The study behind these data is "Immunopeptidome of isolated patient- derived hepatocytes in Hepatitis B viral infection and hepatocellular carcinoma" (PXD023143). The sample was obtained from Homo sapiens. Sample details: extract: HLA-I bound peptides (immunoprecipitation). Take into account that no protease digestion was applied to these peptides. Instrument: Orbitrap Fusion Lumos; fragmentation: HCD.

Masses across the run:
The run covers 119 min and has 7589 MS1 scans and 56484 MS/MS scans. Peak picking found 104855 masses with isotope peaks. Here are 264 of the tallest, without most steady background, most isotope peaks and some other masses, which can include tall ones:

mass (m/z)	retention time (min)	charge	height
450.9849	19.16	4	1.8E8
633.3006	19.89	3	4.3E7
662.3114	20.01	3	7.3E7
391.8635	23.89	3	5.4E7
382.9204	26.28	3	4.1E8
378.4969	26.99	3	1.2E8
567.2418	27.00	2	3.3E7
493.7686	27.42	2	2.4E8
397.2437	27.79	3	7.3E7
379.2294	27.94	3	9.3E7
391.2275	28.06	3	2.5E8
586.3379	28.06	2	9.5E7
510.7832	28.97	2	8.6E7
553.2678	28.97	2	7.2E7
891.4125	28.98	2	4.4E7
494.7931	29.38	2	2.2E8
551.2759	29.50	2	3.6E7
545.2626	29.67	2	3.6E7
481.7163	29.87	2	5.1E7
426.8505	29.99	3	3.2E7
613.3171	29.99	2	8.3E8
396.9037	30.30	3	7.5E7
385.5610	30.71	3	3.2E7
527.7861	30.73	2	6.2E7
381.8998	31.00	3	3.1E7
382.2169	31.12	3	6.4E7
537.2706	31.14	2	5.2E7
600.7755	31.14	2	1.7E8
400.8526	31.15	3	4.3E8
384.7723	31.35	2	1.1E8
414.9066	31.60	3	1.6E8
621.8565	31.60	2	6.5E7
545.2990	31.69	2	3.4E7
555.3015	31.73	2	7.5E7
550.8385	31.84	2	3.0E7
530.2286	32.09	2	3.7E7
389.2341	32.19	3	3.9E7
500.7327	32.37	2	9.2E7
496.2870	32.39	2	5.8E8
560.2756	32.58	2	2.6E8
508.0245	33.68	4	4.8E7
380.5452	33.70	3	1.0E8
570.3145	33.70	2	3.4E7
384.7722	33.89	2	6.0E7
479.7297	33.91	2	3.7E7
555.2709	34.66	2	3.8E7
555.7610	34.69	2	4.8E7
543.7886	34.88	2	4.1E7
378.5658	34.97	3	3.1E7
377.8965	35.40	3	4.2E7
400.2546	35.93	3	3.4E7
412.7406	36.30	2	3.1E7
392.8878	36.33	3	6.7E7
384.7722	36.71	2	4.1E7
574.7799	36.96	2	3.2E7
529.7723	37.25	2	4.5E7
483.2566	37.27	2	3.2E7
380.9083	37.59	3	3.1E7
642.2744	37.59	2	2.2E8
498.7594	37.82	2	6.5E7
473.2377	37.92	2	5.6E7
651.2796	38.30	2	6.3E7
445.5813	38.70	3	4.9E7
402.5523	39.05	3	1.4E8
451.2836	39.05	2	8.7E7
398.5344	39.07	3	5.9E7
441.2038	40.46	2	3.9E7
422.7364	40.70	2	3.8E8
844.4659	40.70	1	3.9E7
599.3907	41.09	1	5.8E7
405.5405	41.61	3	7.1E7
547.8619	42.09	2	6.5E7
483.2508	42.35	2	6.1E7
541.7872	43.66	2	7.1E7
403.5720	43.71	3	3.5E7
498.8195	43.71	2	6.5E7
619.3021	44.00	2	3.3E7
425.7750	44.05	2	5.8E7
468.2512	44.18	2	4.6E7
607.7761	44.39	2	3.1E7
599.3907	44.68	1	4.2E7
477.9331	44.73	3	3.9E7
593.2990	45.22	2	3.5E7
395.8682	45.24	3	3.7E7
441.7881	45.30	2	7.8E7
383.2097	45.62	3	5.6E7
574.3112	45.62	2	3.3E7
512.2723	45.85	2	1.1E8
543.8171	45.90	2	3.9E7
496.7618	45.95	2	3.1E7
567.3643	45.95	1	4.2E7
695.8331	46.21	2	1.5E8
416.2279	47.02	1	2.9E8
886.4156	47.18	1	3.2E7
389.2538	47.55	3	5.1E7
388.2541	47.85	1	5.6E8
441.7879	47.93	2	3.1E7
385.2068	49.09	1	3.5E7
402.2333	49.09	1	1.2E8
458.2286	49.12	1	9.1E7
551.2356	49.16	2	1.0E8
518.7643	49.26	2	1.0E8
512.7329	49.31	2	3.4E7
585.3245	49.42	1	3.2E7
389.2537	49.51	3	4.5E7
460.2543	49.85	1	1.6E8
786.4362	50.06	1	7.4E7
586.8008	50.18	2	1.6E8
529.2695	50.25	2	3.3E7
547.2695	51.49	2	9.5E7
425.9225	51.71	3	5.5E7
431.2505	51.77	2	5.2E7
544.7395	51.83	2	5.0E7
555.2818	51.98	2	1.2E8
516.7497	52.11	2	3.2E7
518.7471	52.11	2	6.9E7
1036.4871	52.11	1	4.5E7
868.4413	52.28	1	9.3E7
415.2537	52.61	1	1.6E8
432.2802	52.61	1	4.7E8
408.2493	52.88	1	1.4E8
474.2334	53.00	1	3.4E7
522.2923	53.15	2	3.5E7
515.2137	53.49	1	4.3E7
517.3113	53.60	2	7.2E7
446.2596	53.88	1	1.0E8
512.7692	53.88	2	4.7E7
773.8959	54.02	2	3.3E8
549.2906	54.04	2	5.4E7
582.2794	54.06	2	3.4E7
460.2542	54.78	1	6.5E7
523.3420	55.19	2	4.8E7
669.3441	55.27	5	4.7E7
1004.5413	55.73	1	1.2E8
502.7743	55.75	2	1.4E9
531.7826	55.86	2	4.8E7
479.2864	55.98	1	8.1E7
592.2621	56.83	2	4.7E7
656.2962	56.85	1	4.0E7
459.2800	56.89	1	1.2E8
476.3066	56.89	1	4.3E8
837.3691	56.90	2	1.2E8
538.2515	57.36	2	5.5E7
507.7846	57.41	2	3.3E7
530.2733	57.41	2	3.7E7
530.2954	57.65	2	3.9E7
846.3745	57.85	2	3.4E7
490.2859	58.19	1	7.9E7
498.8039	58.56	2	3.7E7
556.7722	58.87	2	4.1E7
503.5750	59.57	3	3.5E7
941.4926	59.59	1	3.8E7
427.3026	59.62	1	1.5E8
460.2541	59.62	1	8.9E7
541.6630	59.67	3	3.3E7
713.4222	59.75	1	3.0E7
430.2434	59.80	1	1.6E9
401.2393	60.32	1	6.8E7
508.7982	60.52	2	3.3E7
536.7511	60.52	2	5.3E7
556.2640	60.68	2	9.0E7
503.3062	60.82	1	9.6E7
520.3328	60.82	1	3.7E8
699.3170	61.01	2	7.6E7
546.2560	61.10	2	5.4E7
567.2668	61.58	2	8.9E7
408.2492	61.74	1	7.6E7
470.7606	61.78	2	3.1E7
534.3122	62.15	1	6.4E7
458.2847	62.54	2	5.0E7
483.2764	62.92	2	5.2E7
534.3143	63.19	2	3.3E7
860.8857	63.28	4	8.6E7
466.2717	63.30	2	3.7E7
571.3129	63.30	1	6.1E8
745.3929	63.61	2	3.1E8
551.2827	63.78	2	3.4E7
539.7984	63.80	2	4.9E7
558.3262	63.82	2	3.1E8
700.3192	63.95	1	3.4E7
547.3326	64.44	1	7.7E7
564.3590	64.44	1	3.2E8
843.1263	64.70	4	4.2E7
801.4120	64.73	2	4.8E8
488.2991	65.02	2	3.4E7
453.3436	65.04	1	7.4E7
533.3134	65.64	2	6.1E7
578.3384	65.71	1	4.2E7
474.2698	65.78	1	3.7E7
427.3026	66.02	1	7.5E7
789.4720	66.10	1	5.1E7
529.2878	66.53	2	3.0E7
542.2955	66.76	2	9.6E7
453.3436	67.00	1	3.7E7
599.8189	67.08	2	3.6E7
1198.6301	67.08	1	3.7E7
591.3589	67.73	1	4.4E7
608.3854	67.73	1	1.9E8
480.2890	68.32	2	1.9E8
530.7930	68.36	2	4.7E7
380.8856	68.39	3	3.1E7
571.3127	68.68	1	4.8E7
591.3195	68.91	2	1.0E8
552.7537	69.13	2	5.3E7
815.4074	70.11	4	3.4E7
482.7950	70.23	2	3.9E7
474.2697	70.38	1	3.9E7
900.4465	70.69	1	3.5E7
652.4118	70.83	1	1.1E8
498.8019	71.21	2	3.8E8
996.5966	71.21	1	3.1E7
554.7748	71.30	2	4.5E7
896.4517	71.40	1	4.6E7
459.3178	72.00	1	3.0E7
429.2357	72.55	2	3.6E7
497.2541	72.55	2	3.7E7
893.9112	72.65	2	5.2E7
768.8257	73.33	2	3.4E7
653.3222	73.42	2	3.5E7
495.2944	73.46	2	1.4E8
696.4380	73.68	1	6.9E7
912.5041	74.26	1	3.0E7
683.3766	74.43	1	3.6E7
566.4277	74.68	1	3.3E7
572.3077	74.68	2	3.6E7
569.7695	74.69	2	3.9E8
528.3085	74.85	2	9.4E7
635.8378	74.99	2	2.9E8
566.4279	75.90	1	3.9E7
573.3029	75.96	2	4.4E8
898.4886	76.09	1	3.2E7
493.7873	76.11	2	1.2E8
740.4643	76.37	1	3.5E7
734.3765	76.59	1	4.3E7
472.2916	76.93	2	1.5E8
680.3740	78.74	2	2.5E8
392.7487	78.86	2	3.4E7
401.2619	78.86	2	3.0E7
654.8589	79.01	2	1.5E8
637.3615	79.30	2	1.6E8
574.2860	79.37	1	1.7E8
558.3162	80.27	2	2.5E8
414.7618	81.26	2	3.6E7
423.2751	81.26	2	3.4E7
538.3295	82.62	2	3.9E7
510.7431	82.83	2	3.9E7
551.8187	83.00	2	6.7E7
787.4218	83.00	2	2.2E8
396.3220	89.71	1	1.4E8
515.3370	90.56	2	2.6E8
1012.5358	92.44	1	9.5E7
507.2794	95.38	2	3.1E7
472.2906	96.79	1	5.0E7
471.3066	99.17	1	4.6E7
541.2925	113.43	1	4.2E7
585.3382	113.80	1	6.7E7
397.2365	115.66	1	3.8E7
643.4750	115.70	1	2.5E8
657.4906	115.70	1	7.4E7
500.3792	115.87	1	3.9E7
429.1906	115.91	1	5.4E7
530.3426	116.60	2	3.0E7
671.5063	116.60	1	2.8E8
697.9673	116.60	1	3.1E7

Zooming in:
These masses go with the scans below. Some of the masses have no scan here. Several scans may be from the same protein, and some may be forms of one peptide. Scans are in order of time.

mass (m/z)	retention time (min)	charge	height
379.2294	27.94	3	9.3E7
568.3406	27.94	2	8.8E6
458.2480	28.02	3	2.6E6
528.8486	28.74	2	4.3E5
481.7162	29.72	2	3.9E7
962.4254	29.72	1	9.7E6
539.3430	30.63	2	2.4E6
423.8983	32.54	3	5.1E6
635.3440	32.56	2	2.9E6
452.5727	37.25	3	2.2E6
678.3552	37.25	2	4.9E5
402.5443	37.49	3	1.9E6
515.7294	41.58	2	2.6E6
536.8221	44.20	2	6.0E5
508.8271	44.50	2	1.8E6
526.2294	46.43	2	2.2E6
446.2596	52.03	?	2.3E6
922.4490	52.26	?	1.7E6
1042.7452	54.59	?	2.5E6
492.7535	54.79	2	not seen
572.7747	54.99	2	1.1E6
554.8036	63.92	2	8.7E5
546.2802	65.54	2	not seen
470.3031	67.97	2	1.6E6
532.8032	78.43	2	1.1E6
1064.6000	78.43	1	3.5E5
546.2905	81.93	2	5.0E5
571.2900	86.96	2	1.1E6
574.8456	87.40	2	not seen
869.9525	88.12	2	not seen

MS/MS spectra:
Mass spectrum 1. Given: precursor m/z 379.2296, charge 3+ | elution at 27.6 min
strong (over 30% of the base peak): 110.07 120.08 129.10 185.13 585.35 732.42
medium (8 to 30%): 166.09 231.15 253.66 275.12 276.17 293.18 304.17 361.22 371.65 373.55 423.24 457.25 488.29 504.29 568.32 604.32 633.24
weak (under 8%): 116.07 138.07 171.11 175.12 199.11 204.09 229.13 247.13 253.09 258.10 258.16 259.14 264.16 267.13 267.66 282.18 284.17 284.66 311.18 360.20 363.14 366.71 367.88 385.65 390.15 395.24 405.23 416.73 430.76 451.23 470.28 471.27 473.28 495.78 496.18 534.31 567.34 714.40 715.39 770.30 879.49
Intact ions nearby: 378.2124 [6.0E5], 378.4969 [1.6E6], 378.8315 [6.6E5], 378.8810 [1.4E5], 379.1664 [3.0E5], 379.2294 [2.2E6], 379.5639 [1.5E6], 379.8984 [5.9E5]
Sequences that fit:
  KFKFPGRQK (0.99)
From: Large ribosomal subunit protein uL16 (RPL10, P27635) (or a close relative)
Marked peaks: 120.08 (F immonium) | 129.10 (y1-H2O) | 258.16 (b2-H2O) | 259.14 (b2-NH3) | 267.66 (b4-NH3++) | 276.17 (b2) | 284.66 (y5-NH3++) | 293.18 (y5++) | 311.18 (PGR internal) | 366.71 (y6++) | 373.55 (p-NH3+++) | 423.24 (FKF internal) | 430.76 (y7++) | 470.28 (y4-H2O) | 471.27 (y4-NH3) | 488.29 (y4) | 495.78 (y8-NH3++) | 504.29 (y8++) | 534.31 (b4-NH3) | 568.32 (y5-NH3) | 585.35 (y5) | 715.39 (y6-NH3) | 732.42 (y6)

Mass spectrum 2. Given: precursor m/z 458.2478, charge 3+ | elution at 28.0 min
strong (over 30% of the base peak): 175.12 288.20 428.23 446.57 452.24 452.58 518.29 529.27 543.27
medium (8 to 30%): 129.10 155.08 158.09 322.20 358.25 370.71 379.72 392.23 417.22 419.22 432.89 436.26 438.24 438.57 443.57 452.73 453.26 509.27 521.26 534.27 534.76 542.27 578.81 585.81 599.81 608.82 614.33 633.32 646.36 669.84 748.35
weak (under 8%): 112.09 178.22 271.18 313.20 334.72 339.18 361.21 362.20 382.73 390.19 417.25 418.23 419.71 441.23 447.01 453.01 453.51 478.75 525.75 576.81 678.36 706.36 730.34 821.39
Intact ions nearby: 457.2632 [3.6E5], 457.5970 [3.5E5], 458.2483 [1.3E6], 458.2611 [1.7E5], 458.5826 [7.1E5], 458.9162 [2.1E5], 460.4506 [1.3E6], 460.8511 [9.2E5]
Sequences that fit:
  QARLRDDTELR (0.99)
From: Fumarylacetoacetase (FAH, P16930)
Marked peaks: 112.09 (R-NH3 immonium) | 158.09 (y1-NH3) | 175.12 (y1) | 271.18 (y2-NH3) | 288.20 (y2) | 313.20 (b5++) | 339.18 (b3-NH3) | 362.20 (b6-NH3++) | 370.71 (b6++) | 417.25 (y3) | 419.22 (b7-H2O++) | 419.71 (b7-NH3++) | 428.23 (b7++) | 452.24 (p-H2O+++) | 452.58 (p-NH3+++) | 452.73 (y7++) | 478.75 (b8++) | 509.27 (y8++) | 518.29 (y4) | 534.27 (b9-H2O++) | 534.76 (b9-NH3++) | 543.27 (b9++) | 578.81 (y9-NH3++) | 599.81 (b10++) | 614.33 (y10-NH3++) | 633.32 (y5) | 730.34 (y6-H2O) | 748.35 (y6)

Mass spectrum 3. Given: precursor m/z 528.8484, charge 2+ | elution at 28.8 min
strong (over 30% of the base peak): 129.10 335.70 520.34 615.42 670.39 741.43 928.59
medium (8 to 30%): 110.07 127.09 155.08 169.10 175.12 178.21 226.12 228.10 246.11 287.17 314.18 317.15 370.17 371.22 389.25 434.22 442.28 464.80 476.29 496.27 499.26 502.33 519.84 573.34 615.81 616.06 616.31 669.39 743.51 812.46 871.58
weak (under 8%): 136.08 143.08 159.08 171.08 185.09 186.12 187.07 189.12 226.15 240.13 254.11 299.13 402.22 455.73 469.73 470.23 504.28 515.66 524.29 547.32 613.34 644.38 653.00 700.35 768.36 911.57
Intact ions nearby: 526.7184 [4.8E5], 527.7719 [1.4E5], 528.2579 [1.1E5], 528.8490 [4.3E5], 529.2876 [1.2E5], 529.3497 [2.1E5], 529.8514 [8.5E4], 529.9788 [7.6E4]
Sequences that fit:
  KGQKLIITR (0.99)
From: Inter-alpha-trypsin inhibitor heavy chain H2 (ITIH2, P19823)
Marked peaks: 169.10 (b2-NH3) | 175.12 (y1) | 186.12 (b2) | 314.18 (b3) | 389.25 (y3) | 442.28 (b4) | 464.80 (y8++) | 502.33 (y4) | 519.84 (p-H2O++) | 520.34 (p-NH3++) | 615.42 (y5) | 743.51 (y6) | 871.58 (y7) | 911.57 (y8-NH3) | 928.59 (y8)

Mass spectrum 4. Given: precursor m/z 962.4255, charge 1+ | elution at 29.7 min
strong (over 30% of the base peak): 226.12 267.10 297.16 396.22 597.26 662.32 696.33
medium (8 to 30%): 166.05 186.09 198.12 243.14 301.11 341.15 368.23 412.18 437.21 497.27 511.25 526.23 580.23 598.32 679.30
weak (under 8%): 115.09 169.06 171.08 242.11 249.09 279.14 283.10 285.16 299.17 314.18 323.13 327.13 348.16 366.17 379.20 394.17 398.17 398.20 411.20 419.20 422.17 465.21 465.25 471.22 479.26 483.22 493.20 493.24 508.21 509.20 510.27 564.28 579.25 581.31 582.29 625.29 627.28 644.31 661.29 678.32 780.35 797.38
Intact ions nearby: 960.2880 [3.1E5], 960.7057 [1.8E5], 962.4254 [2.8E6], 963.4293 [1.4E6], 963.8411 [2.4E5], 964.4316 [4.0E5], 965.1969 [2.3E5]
Sequences that fit:
  NADPQAVTM[Oxidation] (0.99)
From: Melanoma-associated antigen D2 (MAGED2, Q9UNF1)
Marked peaks: 166.05 (y1) | 186.09 (b2) | 249.09 (y2-H2O) | 267.10 (y2) | 297.16 (PQA internal) | 299.17 (QAV internal) | 301.11 (b3) | 341.15 (DPQ internal) | 348.16 (y3-H2O) | 366.17 (y3) | 396.22 (PQAV internal) | 398.17 (b4) | 412.18 (ADPQ internal) | 419.20 (y4-H2O) | 437.21 (y4) | 497.27 (PQAVT internal) | 508.21 (b5-H2O) | 509.20 (b5-NH3) | 526.23 (b5) | 579.25 (b6-H2O) | 580.23 (b6-NH3) | 597.26 (b6) | 598.32 (y6-CH4SO) | 644.31 (y6-H2O) | 662.32 (y6) | 678.32 (b7-H2O) | 679.30 (b7-NH3) | 696.33 (b7) | 780.35 (b8-NH3) | 797.38 (b8)

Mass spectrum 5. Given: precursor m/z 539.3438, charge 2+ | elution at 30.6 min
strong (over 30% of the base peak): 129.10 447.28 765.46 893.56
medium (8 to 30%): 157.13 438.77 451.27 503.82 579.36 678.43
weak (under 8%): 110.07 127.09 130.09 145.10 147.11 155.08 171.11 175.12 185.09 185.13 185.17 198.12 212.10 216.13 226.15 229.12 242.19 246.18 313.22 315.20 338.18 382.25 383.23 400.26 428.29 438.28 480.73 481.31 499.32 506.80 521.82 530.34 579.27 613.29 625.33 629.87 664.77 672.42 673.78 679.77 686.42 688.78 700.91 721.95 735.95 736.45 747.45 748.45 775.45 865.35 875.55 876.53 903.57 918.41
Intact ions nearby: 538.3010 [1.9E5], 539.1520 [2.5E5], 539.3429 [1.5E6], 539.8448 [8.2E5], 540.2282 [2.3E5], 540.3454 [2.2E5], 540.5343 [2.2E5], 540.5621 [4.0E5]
Sequences that fit:
  AIKSVKIYR (0.99)
From: Coatomer subunit beta (COPB1, P53618)
Marked peaks: 157.13 (a2) | 175.12 (y1) | 185.13 (b2) | 198.12 (KS-H2O internal) | 216.13 (KS internal) | 242.19 (IK internal) | 313.22 (b3) | 315.20 (KSV internal) | 338.18 (y2) | 382.25 (b4-H2O) | 383.23 (y6++) | 400.26 (b4) | 428.29 (IKSV internal) | 438.28 (y7-H2O++) | 438.77 (y7-NH3++) | 447.28 (y7++) | 451.27 (y3) | 481.31 (b5-H2O) | 499.32 (b5) | 503.82 (y8++) | 530.34 (p-H2O++) | 579.36 (y4) | 678.43 (y5) | 747.45 (y6-H2O) | 765.46 (y6) | 875.55 (y7-H2O) | 876.53 (y7-NH3) | 893.56 (y7) | 903.57 (b8)

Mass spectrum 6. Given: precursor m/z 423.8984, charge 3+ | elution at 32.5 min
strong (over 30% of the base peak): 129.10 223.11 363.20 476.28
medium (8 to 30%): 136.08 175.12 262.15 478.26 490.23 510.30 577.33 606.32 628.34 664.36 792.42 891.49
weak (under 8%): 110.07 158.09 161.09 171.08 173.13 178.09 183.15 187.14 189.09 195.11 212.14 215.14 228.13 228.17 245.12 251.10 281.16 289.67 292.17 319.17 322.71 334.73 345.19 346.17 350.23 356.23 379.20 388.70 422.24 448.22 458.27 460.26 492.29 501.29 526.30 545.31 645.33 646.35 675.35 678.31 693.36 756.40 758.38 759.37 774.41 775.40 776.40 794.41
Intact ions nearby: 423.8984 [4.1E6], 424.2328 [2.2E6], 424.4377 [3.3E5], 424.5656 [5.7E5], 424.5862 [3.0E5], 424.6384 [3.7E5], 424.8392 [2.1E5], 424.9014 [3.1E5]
Sequences that fit:
  SYKVQSTITSR (0.99)
From: Inter-alpha-trypsin inhibitor heavy chain H2 (ITIH2, P19823)
Marked peaks: 136.08 (Y immonium) | 158.09 (y1-NH3) | 161.09 (ST-CO internal) | 171.08 (ST-H2O internal) | 175.12 (y1) | 187.14 (TI-CO internal) | 189.09 (ST internal) | 215.14 (TI internal) | 223.11 (a2) | 228.13 (VQ internal) | 228.17 (KV internal) | 245.12 (y2-NH3) | 251.10 (b2) | 262.15 (y2) | 292.17 (YK internal) | 345.19 (y3-H2O) | 346.17 (y3-NH3) | 356.23 (KVQ internal) | 363.20 (y3) | 379.20 (b3) | 388.70 (b7-H2O++) | 458.27 (y4-H2O) | 460.26 (b4-H2O) | 476.28 (y4) | 478.26 (b4) | 501.29 (y9-H2O++) | 510.30 (y9++) | 577.33 (y5) | 606.32 (b5) | 646.35 (y6-H2O) | 664.36 (y6) | 675.35 (b6-H2O) | 693.36 (b6) | 774.41 (y7-H2O) | 775.40 (y7-NH3) | 776.40 (b7-H2O) | 792.42 (y7) | 794.41 (b7) | 891.49 (y8)

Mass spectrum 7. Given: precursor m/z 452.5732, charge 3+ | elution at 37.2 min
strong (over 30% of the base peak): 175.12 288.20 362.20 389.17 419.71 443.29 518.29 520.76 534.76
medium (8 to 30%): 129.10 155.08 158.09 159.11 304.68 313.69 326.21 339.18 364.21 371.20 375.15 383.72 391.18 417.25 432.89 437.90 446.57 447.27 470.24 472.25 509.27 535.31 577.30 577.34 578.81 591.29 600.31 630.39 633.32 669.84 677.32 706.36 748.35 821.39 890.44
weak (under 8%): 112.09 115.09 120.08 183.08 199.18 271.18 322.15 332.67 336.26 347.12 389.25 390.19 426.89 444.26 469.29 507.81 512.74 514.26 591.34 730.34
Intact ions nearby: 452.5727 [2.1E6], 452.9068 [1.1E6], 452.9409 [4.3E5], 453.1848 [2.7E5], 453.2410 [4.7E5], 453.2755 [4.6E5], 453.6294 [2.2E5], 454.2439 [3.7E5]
Relative to scan 2, this peptide measures about 17.02 Da lighter. The peaks in common include scan 2's y1, y2, y3, y4, y5, y6 and y8++. Moved by the same mass, divided by the ion's charge: that scan's b5++ to 304.68, b6++ to 362.20, b7++ to 419.71, b8++ to 470.24, b9++ to 534.76.
Sequences that fit:
  [Gln->pyro-Glu]-QARLRDDTELR (0.99)
From: Fumarylacetoacetase (FAH, P16930)
Marked peaks: 112.09 (R-NH3 immonium) | 155.08 (a2) | 158.09 (y1-NH3) | 175.12 (y1) | 183.08 (b2) | 271.18 (y2-NH3) | 288.20 (y2) | 304.68 (b5++) | 322.15 (b3-NH3) | 339.18 (b3) | 362.20 (b6++) | 417.25 (y3) | 419.71 (b7++) | 446.57 (p-H2O+++) | 470.24 (b8++) | 509.27 (y8++) | 518.29 (y4) | 534.76 (b9++) | 578.81 (y9-NH3++) | 591.34 (b5-NH3) | 633.32 (y5) | 706.36 (b6-NH3) | 730.34 (y6-H2O) | 748.35 (y6) | 821.39 (b7-NH3)

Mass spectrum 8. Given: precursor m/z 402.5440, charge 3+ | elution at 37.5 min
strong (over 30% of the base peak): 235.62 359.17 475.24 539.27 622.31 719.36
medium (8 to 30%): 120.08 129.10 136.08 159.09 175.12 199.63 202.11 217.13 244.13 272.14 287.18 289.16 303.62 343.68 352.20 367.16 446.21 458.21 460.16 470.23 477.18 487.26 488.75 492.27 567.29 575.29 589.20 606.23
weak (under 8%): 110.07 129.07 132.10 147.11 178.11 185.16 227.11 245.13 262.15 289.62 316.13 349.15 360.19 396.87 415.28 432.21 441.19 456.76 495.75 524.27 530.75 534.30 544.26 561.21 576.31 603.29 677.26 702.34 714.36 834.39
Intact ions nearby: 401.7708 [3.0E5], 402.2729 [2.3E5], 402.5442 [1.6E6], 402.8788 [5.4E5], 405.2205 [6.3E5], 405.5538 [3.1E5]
Sequences that fit:
  KSRDPFWNR (0.99)
From: Nuclear pore complex protein Nup155 (NUP155, O75694)
Marked peaks: 120.08 (F immonium) | 159.09 (W immonium) | 175.12 (y1) | 178.11 (b3-NH3++) | 217.13 (PF-CO internal) | 235.62 (b4-NH3++) | 244.13 (b4++) | 245.13 (PF internal) | 272.14 (y2-NH3) | 289.16 (y2) | 359.17 (SRD internal) | 360.19 (y5++) | 396.87 (p-NH3+++) | 458.21 (y3-NH3) | 470.23 (b4-NH3) | 475.24 (y3) | 487.26 (b4) | 495.75 (y7++) | 530.75 (y8-NH3++) | 539.27 (y8++) | 567.29 (b5-NH3) | 622.31 (y4) | 702.34 (y5-NH3) | 714.36 (b6-NH3) | 719.36 (y5) | 834.39 (y6)

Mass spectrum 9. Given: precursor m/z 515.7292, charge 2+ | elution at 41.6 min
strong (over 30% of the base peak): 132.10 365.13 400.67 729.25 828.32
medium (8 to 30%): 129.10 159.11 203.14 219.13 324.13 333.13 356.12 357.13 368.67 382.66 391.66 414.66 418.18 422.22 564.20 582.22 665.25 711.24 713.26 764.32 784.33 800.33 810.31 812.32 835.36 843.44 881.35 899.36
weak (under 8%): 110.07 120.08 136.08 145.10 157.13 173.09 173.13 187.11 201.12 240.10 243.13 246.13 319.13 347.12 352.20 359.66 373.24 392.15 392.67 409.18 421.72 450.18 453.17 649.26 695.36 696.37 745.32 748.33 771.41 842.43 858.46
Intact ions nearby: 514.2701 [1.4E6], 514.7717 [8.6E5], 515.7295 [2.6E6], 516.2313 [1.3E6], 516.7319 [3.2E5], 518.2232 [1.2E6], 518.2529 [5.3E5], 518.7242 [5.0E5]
Sequences that fit:
  EGHEEM[Oxidation]VAL (0.99)
From: Ankyrin repeat domain-containing protein 17 (ANKRD17, O75179) (or a close relative)
Marked peaks: 110.07 (H immonium) | 132.10 (y1) | 203.14 (y2) | 324.13 (b3) | 356.12 (b6-H2O++) | 365.13 (b6++) | 414.66 (b7++) | 450.18 (b8++) | 453.17 (b4) | 564.20 (b5-H2O) | 582.22 (b5) | 711.24 (b6-H2O) | 729.25 (b6) | 764.32 (b7-CH4SO) | 810.31 (b7-H2O) | 828.32 (b7) | 835.36 (b8-CH4SO) | 881.35 (b8-H2O) | 899.36 (b8)

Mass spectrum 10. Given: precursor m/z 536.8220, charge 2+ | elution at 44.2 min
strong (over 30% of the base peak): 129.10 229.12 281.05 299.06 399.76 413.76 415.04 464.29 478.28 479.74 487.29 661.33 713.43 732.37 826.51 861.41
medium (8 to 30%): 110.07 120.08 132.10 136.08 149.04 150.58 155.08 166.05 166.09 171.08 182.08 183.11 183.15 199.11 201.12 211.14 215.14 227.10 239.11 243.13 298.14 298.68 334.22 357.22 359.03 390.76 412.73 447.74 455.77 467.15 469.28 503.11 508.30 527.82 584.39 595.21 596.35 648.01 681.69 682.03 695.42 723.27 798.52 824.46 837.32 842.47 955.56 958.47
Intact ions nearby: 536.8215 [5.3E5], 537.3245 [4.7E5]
Sequences that fit:
  IRSKVELEV (0.95)
From: Integrin beta-3 (ITGB3, P05106)
Marked peaks: 229.12 (y2-H2O) | 413.76 (b7++) | 469.28 (b8-H2O++) | 478.28 (b8++) | 527.82 (p-H2O++) | 584.39 (b5) | 695.42 (b6-H2O) | 713.43 (b6) | 798.52 (a7) | 826.51 (b7) | 955.56 (b8)

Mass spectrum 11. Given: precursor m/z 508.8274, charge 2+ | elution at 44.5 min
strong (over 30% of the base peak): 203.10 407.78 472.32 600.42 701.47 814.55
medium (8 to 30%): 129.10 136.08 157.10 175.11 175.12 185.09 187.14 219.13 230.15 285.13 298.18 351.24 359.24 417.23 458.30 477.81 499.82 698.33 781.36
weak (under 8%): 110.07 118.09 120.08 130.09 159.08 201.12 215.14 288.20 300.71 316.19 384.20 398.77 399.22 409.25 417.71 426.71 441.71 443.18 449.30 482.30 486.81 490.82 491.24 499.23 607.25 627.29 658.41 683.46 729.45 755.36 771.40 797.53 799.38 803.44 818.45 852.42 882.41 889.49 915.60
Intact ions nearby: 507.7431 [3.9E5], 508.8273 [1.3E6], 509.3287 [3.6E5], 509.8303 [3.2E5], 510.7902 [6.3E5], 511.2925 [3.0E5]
Sequences that fit:
  TTLTKIALR (0.99)
From: Coatomer subunit beta (COPB1, P53618)
Marked peaks: 175.11 (a2) | 175.12 (y1) | 185.09 (b2-H2O) | 187.14 (TL-CO internal) | 203.10 (b2) | 215.14 (TL internal) | 230.15 (TK internal) | 288.20 (y2) | 298.18 (b3-H2O) | 300.71 (y5++) | 316.19 (b3) | 351.24 (y6++) | 359.24 (y3) | 398.77 (y7-H2O++) | 399.22 (b4-H2O) | 407.78 (y7++) | 417.23 (b4) | 449.30 (y8-H2O++) | 458.30 (y8++) | 472.32 (y4) | 499.82 (p-H2O++) | 600.42 (y5) | 658.41 (b6) | 683.46 (y6-H2O) | 701.47 (y6) | 729.45 (b7) | 797.53 (y7-NH3) | 814.55 (y7) | 915.60 (y8)

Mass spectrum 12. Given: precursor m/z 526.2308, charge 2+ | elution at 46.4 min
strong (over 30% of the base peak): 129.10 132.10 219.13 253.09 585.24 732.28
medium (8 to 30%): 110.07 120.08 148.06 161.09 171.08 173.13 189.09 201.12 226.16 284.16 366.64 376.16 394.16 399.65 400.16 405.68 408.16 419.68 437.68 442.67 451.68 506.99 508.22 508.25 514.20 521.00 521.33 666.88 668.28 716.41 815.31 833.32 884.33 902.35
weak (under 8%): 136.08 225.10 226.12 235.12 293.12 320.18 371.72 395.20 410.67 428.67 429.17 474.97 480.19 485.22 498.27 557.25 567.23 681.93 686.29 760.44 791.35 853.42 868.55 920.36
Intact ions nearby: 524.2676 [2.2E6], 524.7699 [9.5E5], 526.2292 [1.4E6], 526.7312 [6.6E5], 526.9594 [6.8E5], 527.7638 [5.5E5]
Sequences that fit:
  DHFNAM[Oxidation]TSL (0.99)
From: Intermembrane lipid transfer protein VPS13A (VPS13A, Q96RL7)
Marked peaks: 110.07 (H immonium) | 120.08 (F immonium) | 132.10 (y1) | 161.09 (TS-CO internal) | 171.08 (TS-H2O internal) | 189.09 (TS internal) | 201.12 (y2-H2O) | 219.13 (y2) | 225.10 (a2) | 253.09 (b2) | 293.12 (b5++) | 320.18 (y3) | 366.64 (b6++) | 400.16 (b3) | 408.16 (b7-H2O++) | 451.68 (b8-H2O++) | 480.19 (FNAM[Oxidation] internal) | 514.20 (b4) | 557.25 (a5) | 567.23 (b5-H2O) | 585.24 (b5) | 668.28 (b6-CH4SO) | 732.28 (b6) | 815.31 (b7-H2O) | 833.32 (b7) | 902.35 (b8-H2O) | 920.36 (b8)

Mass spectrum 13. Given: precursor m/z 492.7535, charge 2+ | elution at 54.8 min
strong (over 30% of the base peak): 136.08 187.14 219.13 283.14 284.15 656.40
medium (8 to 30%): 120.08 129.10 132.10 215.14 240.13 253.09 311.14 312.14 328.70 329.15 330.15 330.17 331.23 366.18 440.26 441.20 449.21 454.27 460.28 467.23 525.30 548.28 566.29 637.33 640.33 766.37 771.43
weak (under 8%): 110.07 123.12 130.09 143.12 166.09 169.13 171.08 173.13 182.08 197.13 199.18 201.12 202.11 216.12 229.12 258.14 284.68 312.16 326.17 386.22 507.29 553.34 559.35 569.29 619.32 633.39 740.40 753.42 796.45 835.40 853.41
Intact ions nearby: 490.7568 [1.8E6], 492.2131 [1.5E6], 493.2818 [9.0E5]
Sequences that fit:
  DHLTVAESL (0.99)
From: RCC1 and BTB domain-containing protein 2 (RCBTB2, O95199)
Marked peaks: 110.07 (H immonium) | 132.10 (y1) | 201.12 (y2-H2O) | 219.13 (y2) | 253.09 (b2) | 330.17 (y3-H2O) | 366.18 (b3) | 449.21 (b4-H2O) | 467.23 (b4) | 548.28 (b5-H2O) | 566.29 (b5) | 637.33 (b6) | 766.37 (b7) | 835.40 (b8-H2O) | 853.41 (b8)
Apparently also in the isolation window: TLDPVEKAL [z=2] - 215.14 (b2) | 331.23 (y3) | 460.28 (y4) | 559.35 (y5) | 656.40 (y6) | 771.43 (y7)

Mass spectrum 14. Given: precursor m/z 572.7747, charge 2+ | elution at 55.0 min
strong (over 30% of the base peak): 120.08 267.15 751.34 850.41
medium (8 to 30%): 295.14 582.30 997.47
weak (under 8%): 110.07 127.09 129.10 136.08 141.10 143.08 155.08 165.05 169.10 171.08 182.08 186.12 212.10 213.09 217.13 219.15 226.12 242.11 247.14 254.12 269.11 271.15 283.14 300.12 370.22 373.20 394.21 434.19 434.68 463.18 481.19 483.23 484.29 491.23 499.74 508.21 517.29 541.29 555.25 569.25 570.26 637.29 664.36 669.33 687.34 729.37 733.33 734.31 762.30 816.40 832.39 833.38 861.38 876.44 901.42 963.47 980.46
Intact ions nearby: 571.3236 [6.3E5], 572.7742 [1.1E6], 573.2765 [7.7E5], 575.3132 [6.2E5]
Sequences that fit:
  FFVNRPDSY (0.99)
From: Polyphosphoinositide phosphatase (FIG4, Q92562)
Marked peaks: 120.08 (F immonium) | 136.08 (Y immonium) | 182.08 (y1) | 213.09 (PD internal) | 219.15 (FV-CO internal) | 247.14 (FV internal) | 267.15 (a2) | 269.11 (y2) | 271.15 (NR internal) | 295.14 (b2) | 300.12 (PDS internal) | 370.22 (VNR internal) | 394.21 (b3) | 463.18 (y4-H2O) | 481.19 (y4) | 483.23 (NRPD internal) | 491.23 (b4-NH3) | 517.29 (FVNR internal) | 637.29 (y5) | 664.36 (b5) | 733.33 (y6-H2O) | 734.31 (y6-NH3) | 751.34 (y6) | 832.39 (y7-H2O) | 833.38 (y7-NH3) | 850.41 (y7) | 876.44 (b7) | 963.47 (b8) | 980.46 (y8-NH3) | 997.47 (y8)

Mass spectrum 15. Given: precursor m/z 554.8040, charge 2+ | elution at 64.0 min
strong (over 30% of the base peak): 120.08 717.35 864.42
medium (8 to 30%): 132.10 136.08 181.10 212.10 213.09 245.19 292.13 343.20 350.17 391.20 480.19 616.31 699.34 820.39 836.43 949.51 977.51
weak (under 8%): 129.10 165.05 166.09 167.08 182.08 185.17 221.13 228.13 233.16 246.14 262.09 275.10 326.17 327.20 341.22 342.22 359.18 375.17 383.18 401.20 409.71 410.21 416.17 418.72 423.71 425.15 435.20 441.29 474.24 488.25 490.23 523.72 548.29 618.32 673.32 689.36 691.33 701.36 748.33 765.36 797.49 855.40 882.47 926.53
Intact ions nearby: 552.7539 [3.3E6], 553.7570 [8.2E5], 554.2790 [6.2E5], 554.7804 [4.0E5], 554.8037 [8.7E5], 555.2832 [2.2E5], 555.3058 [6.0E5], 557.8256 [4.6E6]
Sequences that fit:
  TRTEQTFIL (0.98)
From: Ribosomal protein S6 kinase delta-1 (RPS6KC1, Q96S38)
Marked peaks: 120.08 (F immonium) | 132.10 (y1) | 245.19 (y2) | 350.17 (b6-H2O++) | 359.18 (b6++) | 423.71 (b7-H2O++) | 488.25 (b4) | 616.31 (b5) | 689.36 (a6) | 699.34 (b6-H2O) | 717.35 (b6) | 836.43 (a7) | 864.42 (b7) | 949.51 (a8) | 977.51 (b8)
Apparently also in the isolation window: YQVLNM[Oxidation]PNL [z=2] - 246.14 (y2) | 292.13 (b2) | 343.20 (y3) | 391.20 (b3) | 490.23 (y4) | 618.32 (b5) | 765.36 (b6)

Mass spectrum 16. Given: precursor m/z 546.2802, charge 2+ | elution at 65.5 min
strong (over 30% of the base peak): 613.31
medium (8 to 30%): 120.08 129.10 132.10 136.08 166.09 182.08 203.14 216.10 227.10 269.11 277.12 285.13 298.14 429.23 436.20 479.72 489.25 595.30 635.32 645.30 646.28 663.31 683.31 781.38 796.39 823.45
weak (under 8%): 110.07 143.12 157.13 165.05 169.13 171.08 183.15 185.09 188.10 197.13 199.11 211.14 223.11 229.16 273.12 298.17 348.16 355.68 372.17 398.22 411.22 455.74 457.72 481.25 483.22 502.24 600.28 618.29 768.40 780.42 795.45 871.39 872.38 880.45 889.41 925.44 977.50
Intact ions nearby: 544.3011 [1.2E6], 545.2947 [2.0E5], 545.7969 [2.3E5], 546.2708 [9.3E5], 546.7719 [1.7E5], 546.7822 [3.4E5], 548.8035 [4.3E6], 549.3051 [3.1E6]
Sequences that fit:
  HFITNPLSY (0.99)
From: Cytochrome P450 7A1 (CYP7A1, P22680)
Marked peaks: 110.07 (H immonium) | 120.08 (F immonium) | 136.08 (Y immonium) | 182.08 (y1) | 269.11 (y2) | 285.13 (b2) | 298.17 (PLS internal) | 355.68 (b6++) | 398.22 (b3) | 455.74 (b8++) | 481.25 (b4-H2O) | 595.30 (b5-H2O) | 613.31 (b5) | 795.45 (a7) | 823.45 (b7)

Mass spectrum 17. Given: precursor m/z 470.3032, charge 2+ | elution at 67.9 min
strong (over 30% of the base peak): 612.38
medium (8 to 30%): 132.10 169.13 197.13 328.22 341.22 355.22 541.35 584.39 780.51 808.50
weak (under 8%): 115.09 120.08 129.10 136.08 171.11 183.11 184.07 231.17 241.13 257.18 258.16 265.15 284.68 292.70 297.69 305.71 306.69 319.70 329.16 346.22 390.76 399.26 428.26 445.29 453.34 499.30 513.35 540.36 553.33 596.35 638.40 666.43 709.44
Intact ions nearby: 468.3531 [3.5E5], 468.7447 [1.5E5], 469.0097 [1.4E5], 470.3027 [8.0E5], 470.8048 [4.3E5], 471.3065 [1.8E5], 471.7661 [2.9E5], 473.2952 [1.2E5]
Sequences that fit:
  TRIGLAPVL (0.99)
From: Cardiolipin synthase (CMP-forming) (CRLS1, Q9UJA2)
Marked peaks: 132.10 (y1) | 169.13 (PV-CO internal) | 171.11 (IG internal) | 197.13 (PV internal) | 231.17 (y2) | 241.13 (b2-NH3) | 258.16 (b2) | 297.69 (b6-H2O++) | 306.69 (b6++) | 328.22 (y3) | 346.22 (b7-H2O++) | 355.22 (b7++) | 399.26 (y4) | 428.26 (b4) | 513.35 (a5) | 541.35 (b5) | 584.39 (a6) | 612.38 (b6) | 709.44 (b7) | 780.51 (a8) | 808.50 (b8)

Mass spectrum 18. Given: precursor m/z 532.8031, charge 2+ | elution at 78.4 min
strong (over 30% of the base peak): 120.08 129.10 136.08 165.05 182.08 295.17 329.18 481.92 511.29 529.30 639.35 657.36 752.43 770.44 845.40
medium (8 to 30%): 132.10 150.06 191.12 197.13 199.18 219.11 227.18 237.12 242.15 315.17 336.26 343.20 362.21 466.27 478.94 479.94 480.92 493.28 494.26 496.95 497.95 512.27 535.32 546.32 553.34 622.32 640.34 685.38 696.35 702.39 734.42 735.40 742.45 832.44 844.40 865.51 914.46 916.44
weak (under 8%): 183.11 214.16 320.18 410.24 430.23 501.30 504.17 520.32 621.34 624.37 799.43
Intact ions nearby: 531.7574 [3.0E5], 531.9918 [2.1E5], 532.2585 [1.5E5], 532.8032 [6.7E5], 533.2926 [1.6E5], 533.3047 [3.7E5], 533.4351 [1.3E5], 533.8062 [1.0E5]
Sequences that fit:
  QLTSVQLLY (0.99)
From: Intermembrane lipid transfer protein VPS13A (VPS13A, Q96RL7)
Marked peaks: 136.08 (Y immonium) | 182.08 (y1) | 199.18 (LL-CO internal) | 214.16 (a2) | 227.18 (LL internal) | 242.15 (b2) | 295.17 (y2) | 315.17 (SVQ internal) | 343.20 (b3) | 430.23 (b4) | 501.30 (a5) | 511.29 (b5-H2O) | 512.27 (b5-NH3) | 529.30 (b5) | 639.35 (b6-H2O) | 657.36 (b6) | 742.45 (a7) | 752.43 (b7-H2O) | 770.44 (b7) | 865.51 (b8-H2O)

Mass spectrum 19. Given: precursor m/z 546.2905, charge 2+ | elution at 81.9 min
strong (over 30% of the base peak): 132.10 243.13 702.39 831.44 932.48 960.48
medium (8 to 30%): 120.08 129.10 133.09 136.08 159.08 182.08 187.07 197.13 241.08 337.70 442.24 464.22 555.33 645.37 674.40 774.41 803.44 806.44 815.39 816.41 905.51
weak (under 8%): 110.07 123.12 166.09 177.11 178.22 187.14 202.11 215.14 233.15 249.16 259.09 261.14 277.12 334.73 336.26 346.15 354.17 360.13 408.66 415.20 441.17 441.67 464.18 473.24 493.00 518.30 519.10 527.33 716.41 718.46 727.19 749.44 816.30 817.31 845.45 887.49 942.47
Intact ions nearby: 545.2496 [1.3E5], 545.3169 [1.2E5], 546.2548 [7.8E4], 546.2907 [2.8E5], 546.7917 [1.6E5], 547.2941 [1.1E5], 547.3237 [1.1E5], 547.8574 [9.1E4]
Sequences that fit:
  DAVRLFEEL (0.99)
From: Polyphosphoinositide phosphatase (FIG4, Q92562)
Marked peaks: 120.08 (F immonium) | 132.10 (y1) | 159.08 (a2) | 187.07 (b2) | 241.08 (EE-H2O internal) | 243.13 (y2-H2O) | 259.09 (EE internal) | 261.14 (y2) | 277.12 (FE internal) | 442.24 (b4) | 527.33 (a5) | 555.33 (b5) | 674.40 (a6) | 702.39 (b6) | 803.44 (a7) | 806.44 (y6) | 831.44 (b7) | 905.51 (y7) | 932.48 (a8) | 942.47 (b8-H2O) | 960.48 (b8)

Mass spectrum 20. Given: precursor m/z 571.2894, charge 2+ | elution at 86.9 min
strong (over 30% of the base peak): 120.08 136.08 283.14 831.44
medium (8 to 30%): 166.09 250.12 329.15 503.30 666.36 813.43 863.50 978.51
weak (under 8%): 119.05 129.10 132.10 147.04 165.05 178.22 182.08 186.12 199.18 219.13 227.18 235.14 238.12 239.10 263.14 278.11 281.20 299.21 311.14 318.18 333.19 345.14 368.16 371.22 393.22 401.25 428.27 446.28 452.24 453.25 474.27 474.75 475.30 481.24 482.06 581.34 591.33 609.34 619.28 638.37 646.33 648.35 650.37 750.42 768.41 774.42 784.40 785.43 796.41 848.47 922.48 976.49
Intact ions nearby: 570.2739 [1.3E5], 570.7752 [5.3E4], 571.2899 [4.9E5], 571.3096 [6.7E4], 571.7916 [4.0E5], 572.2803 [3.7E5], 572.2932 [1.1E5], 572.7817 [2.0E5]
Sequences that fit:
  YFGKLGFYF (0.99)
From: Inter-alpha-trypsin inhibitor heavy chain H2 (ITIH2, P19823)
Marked peaks: 120.08 (F immonium) | 136.08 (Y immonium) | 166.09 (y1) | 186.12 (GK internal) | 283.14 (a2) | 299.21 (GKL internal) | 311.14 (b2) | 318.18 (LGF internal) | 329.15 (y2) | 333.19 (FGK internal) | 368.16 (b3) | 446.28 (FGKL internal) | 481.24 (y8-NH3++) | 581.34 (a5) | 591.33 (b5-H2O) | 609.34 (b5) | 638.37 (a6) | 646.33 (y5) | 648.35 (b6-H2O) | 666.36 (b6) | 774.42 (y6) | 785.43 (a7) | 796.41 (b7-NH3) | 813.43 (b7) | 831.44 (y7) | 976.49 (b8) | 978.51 (y8)

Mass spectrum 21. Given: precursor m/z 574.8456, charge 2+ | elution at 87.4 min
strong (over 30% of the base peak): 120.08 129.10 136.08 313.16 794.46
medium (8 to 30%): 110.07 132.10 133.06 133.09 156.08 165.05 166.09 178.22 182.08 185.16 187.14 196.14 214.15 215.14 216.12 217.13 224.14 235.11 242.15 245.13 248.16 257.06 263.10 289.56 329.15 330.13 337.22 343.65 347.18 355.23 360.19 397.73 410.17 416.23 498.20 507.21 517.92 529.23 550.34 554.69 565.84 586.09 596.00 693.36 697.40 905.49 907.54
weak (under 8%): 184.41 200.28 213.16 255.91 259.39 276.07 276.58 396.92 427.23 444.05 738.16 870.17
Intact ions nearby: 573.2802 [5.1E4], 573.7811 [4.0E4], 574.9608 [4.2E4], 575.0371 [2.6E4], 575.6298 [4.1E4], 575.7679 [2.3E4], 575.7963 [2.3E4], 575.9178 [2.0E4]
Sequences that fit:
  QLLPFLVRY (0.95)
From: Neurochondrin (NCDN, Q9UBB6)
Marked peaks: 120.08 (F immonium) | 136.08 (Y immonium) | 182.08 (y1) | 185.16 (LV-CO internal) | 213.16 (LV internal) | 214.15 (a2) | 217.13 (PF-CO internal) | 224.14 (b2-H2O) | 242.15 (b2) | 245.13 (PF internal) | 337.22 (b3-H2O) | 355.23 (b3) | 397.73 (y6++) | 550.34 (y4) | 565.84 (p-H2O++) | 697.40 (y5) | 794.46 (y6) | 907.54 (y7)

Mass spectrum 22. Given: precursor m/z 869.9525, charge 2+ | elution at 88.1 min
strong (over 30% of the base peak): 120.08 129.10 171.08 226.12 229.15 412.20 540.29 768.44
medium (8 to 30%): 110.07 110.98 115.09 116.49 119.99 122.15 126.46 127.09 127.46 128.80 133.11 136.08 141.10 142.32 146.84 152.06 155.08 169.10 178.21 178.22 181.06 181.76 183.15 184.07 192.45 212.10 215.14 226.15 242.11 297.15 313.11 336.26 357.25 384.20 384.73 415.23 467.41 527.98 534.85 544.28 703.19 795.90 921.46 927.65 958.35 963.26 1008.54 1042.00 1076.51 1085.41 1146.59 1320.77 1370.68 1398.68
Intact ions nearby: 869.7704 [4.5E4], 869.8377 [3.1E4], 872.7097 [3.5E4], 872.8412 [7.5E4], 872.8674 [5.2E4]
Sequences that fit: no reliable match

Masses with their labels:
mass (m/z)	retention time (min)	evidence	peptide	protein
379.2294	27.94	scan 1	KFKFPGRQK	RPL10 (or a close relative)
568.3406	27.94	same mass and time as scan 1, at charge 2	KFKFPGRQK	RPL10 (or a close relative)
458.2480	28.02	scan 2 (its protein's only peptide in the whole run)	QARLRDDTELR	FAH (rests on one peptide)
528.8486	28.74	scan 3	KGQKLIITR	ITIH2
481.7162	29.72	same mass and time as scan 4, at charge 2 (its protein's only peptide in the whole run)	NADPQAVTM[Oxidation]	MAGED2 (rests on one peptide)
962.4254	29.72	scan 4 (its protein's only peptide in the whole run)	NADPQAVTM[Oxidation]	MAGED2 (rests on one peptide)
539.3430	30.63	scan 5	AIKSVKIYR	COPB1
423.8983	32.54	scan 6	SYKVQSTITSR	ITIH2
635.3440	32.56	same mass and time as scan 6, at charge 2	SYKVQSTITSR	ITIH2
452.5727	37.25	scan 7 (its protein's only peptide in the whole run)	[Gln->pyro-Glu]-QARLRDDTELR	FAH (rests on one peptide)
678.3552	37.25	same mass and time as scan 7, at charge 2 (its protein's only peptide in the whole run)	[Gln->pyro-Glu]-QARLRDDTELR	FAH (rests on one peptide)
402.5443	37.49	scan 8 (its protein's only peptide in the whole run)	KSRDPFWNR	NUP155 (rests on one peptide)
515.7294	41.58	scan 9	EGHEEM[Oxidation]VAL	ANKRD17 (or a close relative)
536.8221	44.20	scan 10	IRSKVELEV	ITGB3
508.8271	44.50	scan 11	TTLTKIALR	COPB1
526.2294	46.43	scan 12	DHFNAM[Oxidation]TSL	VPS13A
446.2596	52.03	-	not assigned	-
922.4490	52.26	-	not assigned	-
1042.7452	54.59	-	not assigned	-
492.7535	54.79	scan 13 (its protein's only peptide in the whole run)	DHLTVAESL	RCBTB2 (rests on one peptide)
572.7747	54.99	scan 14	FFVNRPDSY	FIG4
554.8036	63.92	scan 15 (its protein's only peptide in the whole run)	TRTEQTFIL	RPS6KC1 (rests on one peptide)
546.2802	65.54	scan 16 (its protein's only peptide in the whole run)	HFITNPLSY	CYP7A1 (rests on one peptide)
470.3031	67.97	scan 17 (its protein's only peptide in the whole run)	TRIGLAPVL	CRLS1 (rests on one peptide)
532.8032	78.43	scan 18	QLTSVQLLY	VPS13A
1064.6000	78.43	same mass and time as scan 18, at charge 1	QLTSVQLLY	VPS13A
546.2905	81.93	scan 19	DAVRLFEEL	FIG4
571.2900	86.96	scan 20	YFGKLGFYF	ITIH2
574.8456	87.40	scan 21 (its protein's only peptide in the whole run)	QLLPFLVRY	NCDN (rests on one peptide)
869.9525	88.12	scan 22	not assigned	-

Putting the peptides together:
- Scans 3, 6 and 20: 3 peptides of Inter-alpha-trypsin inhibitor heavy chain H2 (ITIH2, P19823). These scans cover residues 74-84, 758-766 and 890-898 of its 946 residues.
- Scans 5 and 11: 2 peptides of Coatomer subunit beta (COPB1, P53618). These scans cover residues 448-456 and 559-567 of its 953 residues.
- Scans 12 and 18: 2 peptides of Intermembrane lipid transfer protein VPS13A (VPS13A, Q96RL7). These scans cover residues 712-720 and 1926-1934 of its 3174 residues.
- Scans 14 and 19: 2 peptides of Polyphosphoinositide phosphatase (FIG4, Q92562). These scans cover residues 446-454 and 525-533 of its 907 residues.